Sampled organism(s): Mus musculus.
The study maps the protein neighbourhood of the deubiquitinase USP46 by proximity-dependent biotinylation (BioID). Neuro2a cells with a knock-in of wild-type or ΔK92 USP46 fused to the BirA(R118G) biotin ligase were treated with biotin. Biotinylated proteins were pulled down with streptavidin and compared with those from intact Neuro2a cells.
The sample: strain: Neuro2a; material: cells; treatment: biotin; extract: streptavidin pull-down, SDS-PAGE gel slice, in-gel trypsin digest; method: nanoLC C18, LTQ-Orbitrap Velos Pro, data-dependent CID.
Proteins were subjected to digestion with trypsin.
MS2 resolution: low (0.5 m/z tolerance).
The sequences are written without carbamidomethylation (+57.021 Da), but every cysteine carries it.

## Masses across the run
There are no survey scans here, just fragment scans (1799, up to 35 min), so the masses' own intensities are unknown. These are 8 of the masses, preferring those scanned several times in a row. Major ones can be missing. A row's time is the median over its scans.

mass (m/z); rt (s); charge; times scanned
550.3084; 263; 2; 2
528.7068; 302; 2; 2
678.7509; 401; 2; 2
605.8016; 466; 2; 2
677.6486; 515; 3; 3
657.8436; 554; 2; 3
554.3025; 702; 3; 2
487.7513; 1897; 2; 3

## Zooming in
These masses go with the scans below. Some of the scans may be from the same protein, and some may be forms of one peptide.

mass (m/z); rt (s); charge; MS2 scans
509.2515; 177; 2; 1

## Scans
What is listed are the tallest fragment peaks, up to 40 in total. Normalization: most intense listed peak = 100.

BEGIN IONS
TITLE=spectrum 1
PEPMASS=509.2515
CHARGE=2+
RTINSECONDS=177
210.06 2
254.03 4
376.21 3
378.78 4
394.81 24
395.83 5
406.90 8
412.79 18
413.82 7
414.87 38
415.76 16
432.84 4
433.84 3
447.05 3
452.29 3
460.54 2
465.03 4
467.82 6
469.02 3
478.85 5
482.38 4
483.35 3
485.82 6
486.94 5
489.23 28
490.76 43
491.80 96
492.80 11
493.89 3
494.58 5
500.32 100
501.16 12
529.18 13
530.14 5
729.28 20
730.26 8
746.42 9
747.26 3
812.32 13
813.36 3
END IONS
Fragment ions: nothing assigned
Possible peptides: no reliable match

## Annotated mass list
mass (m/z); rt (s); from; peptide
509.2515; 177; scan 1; not assigned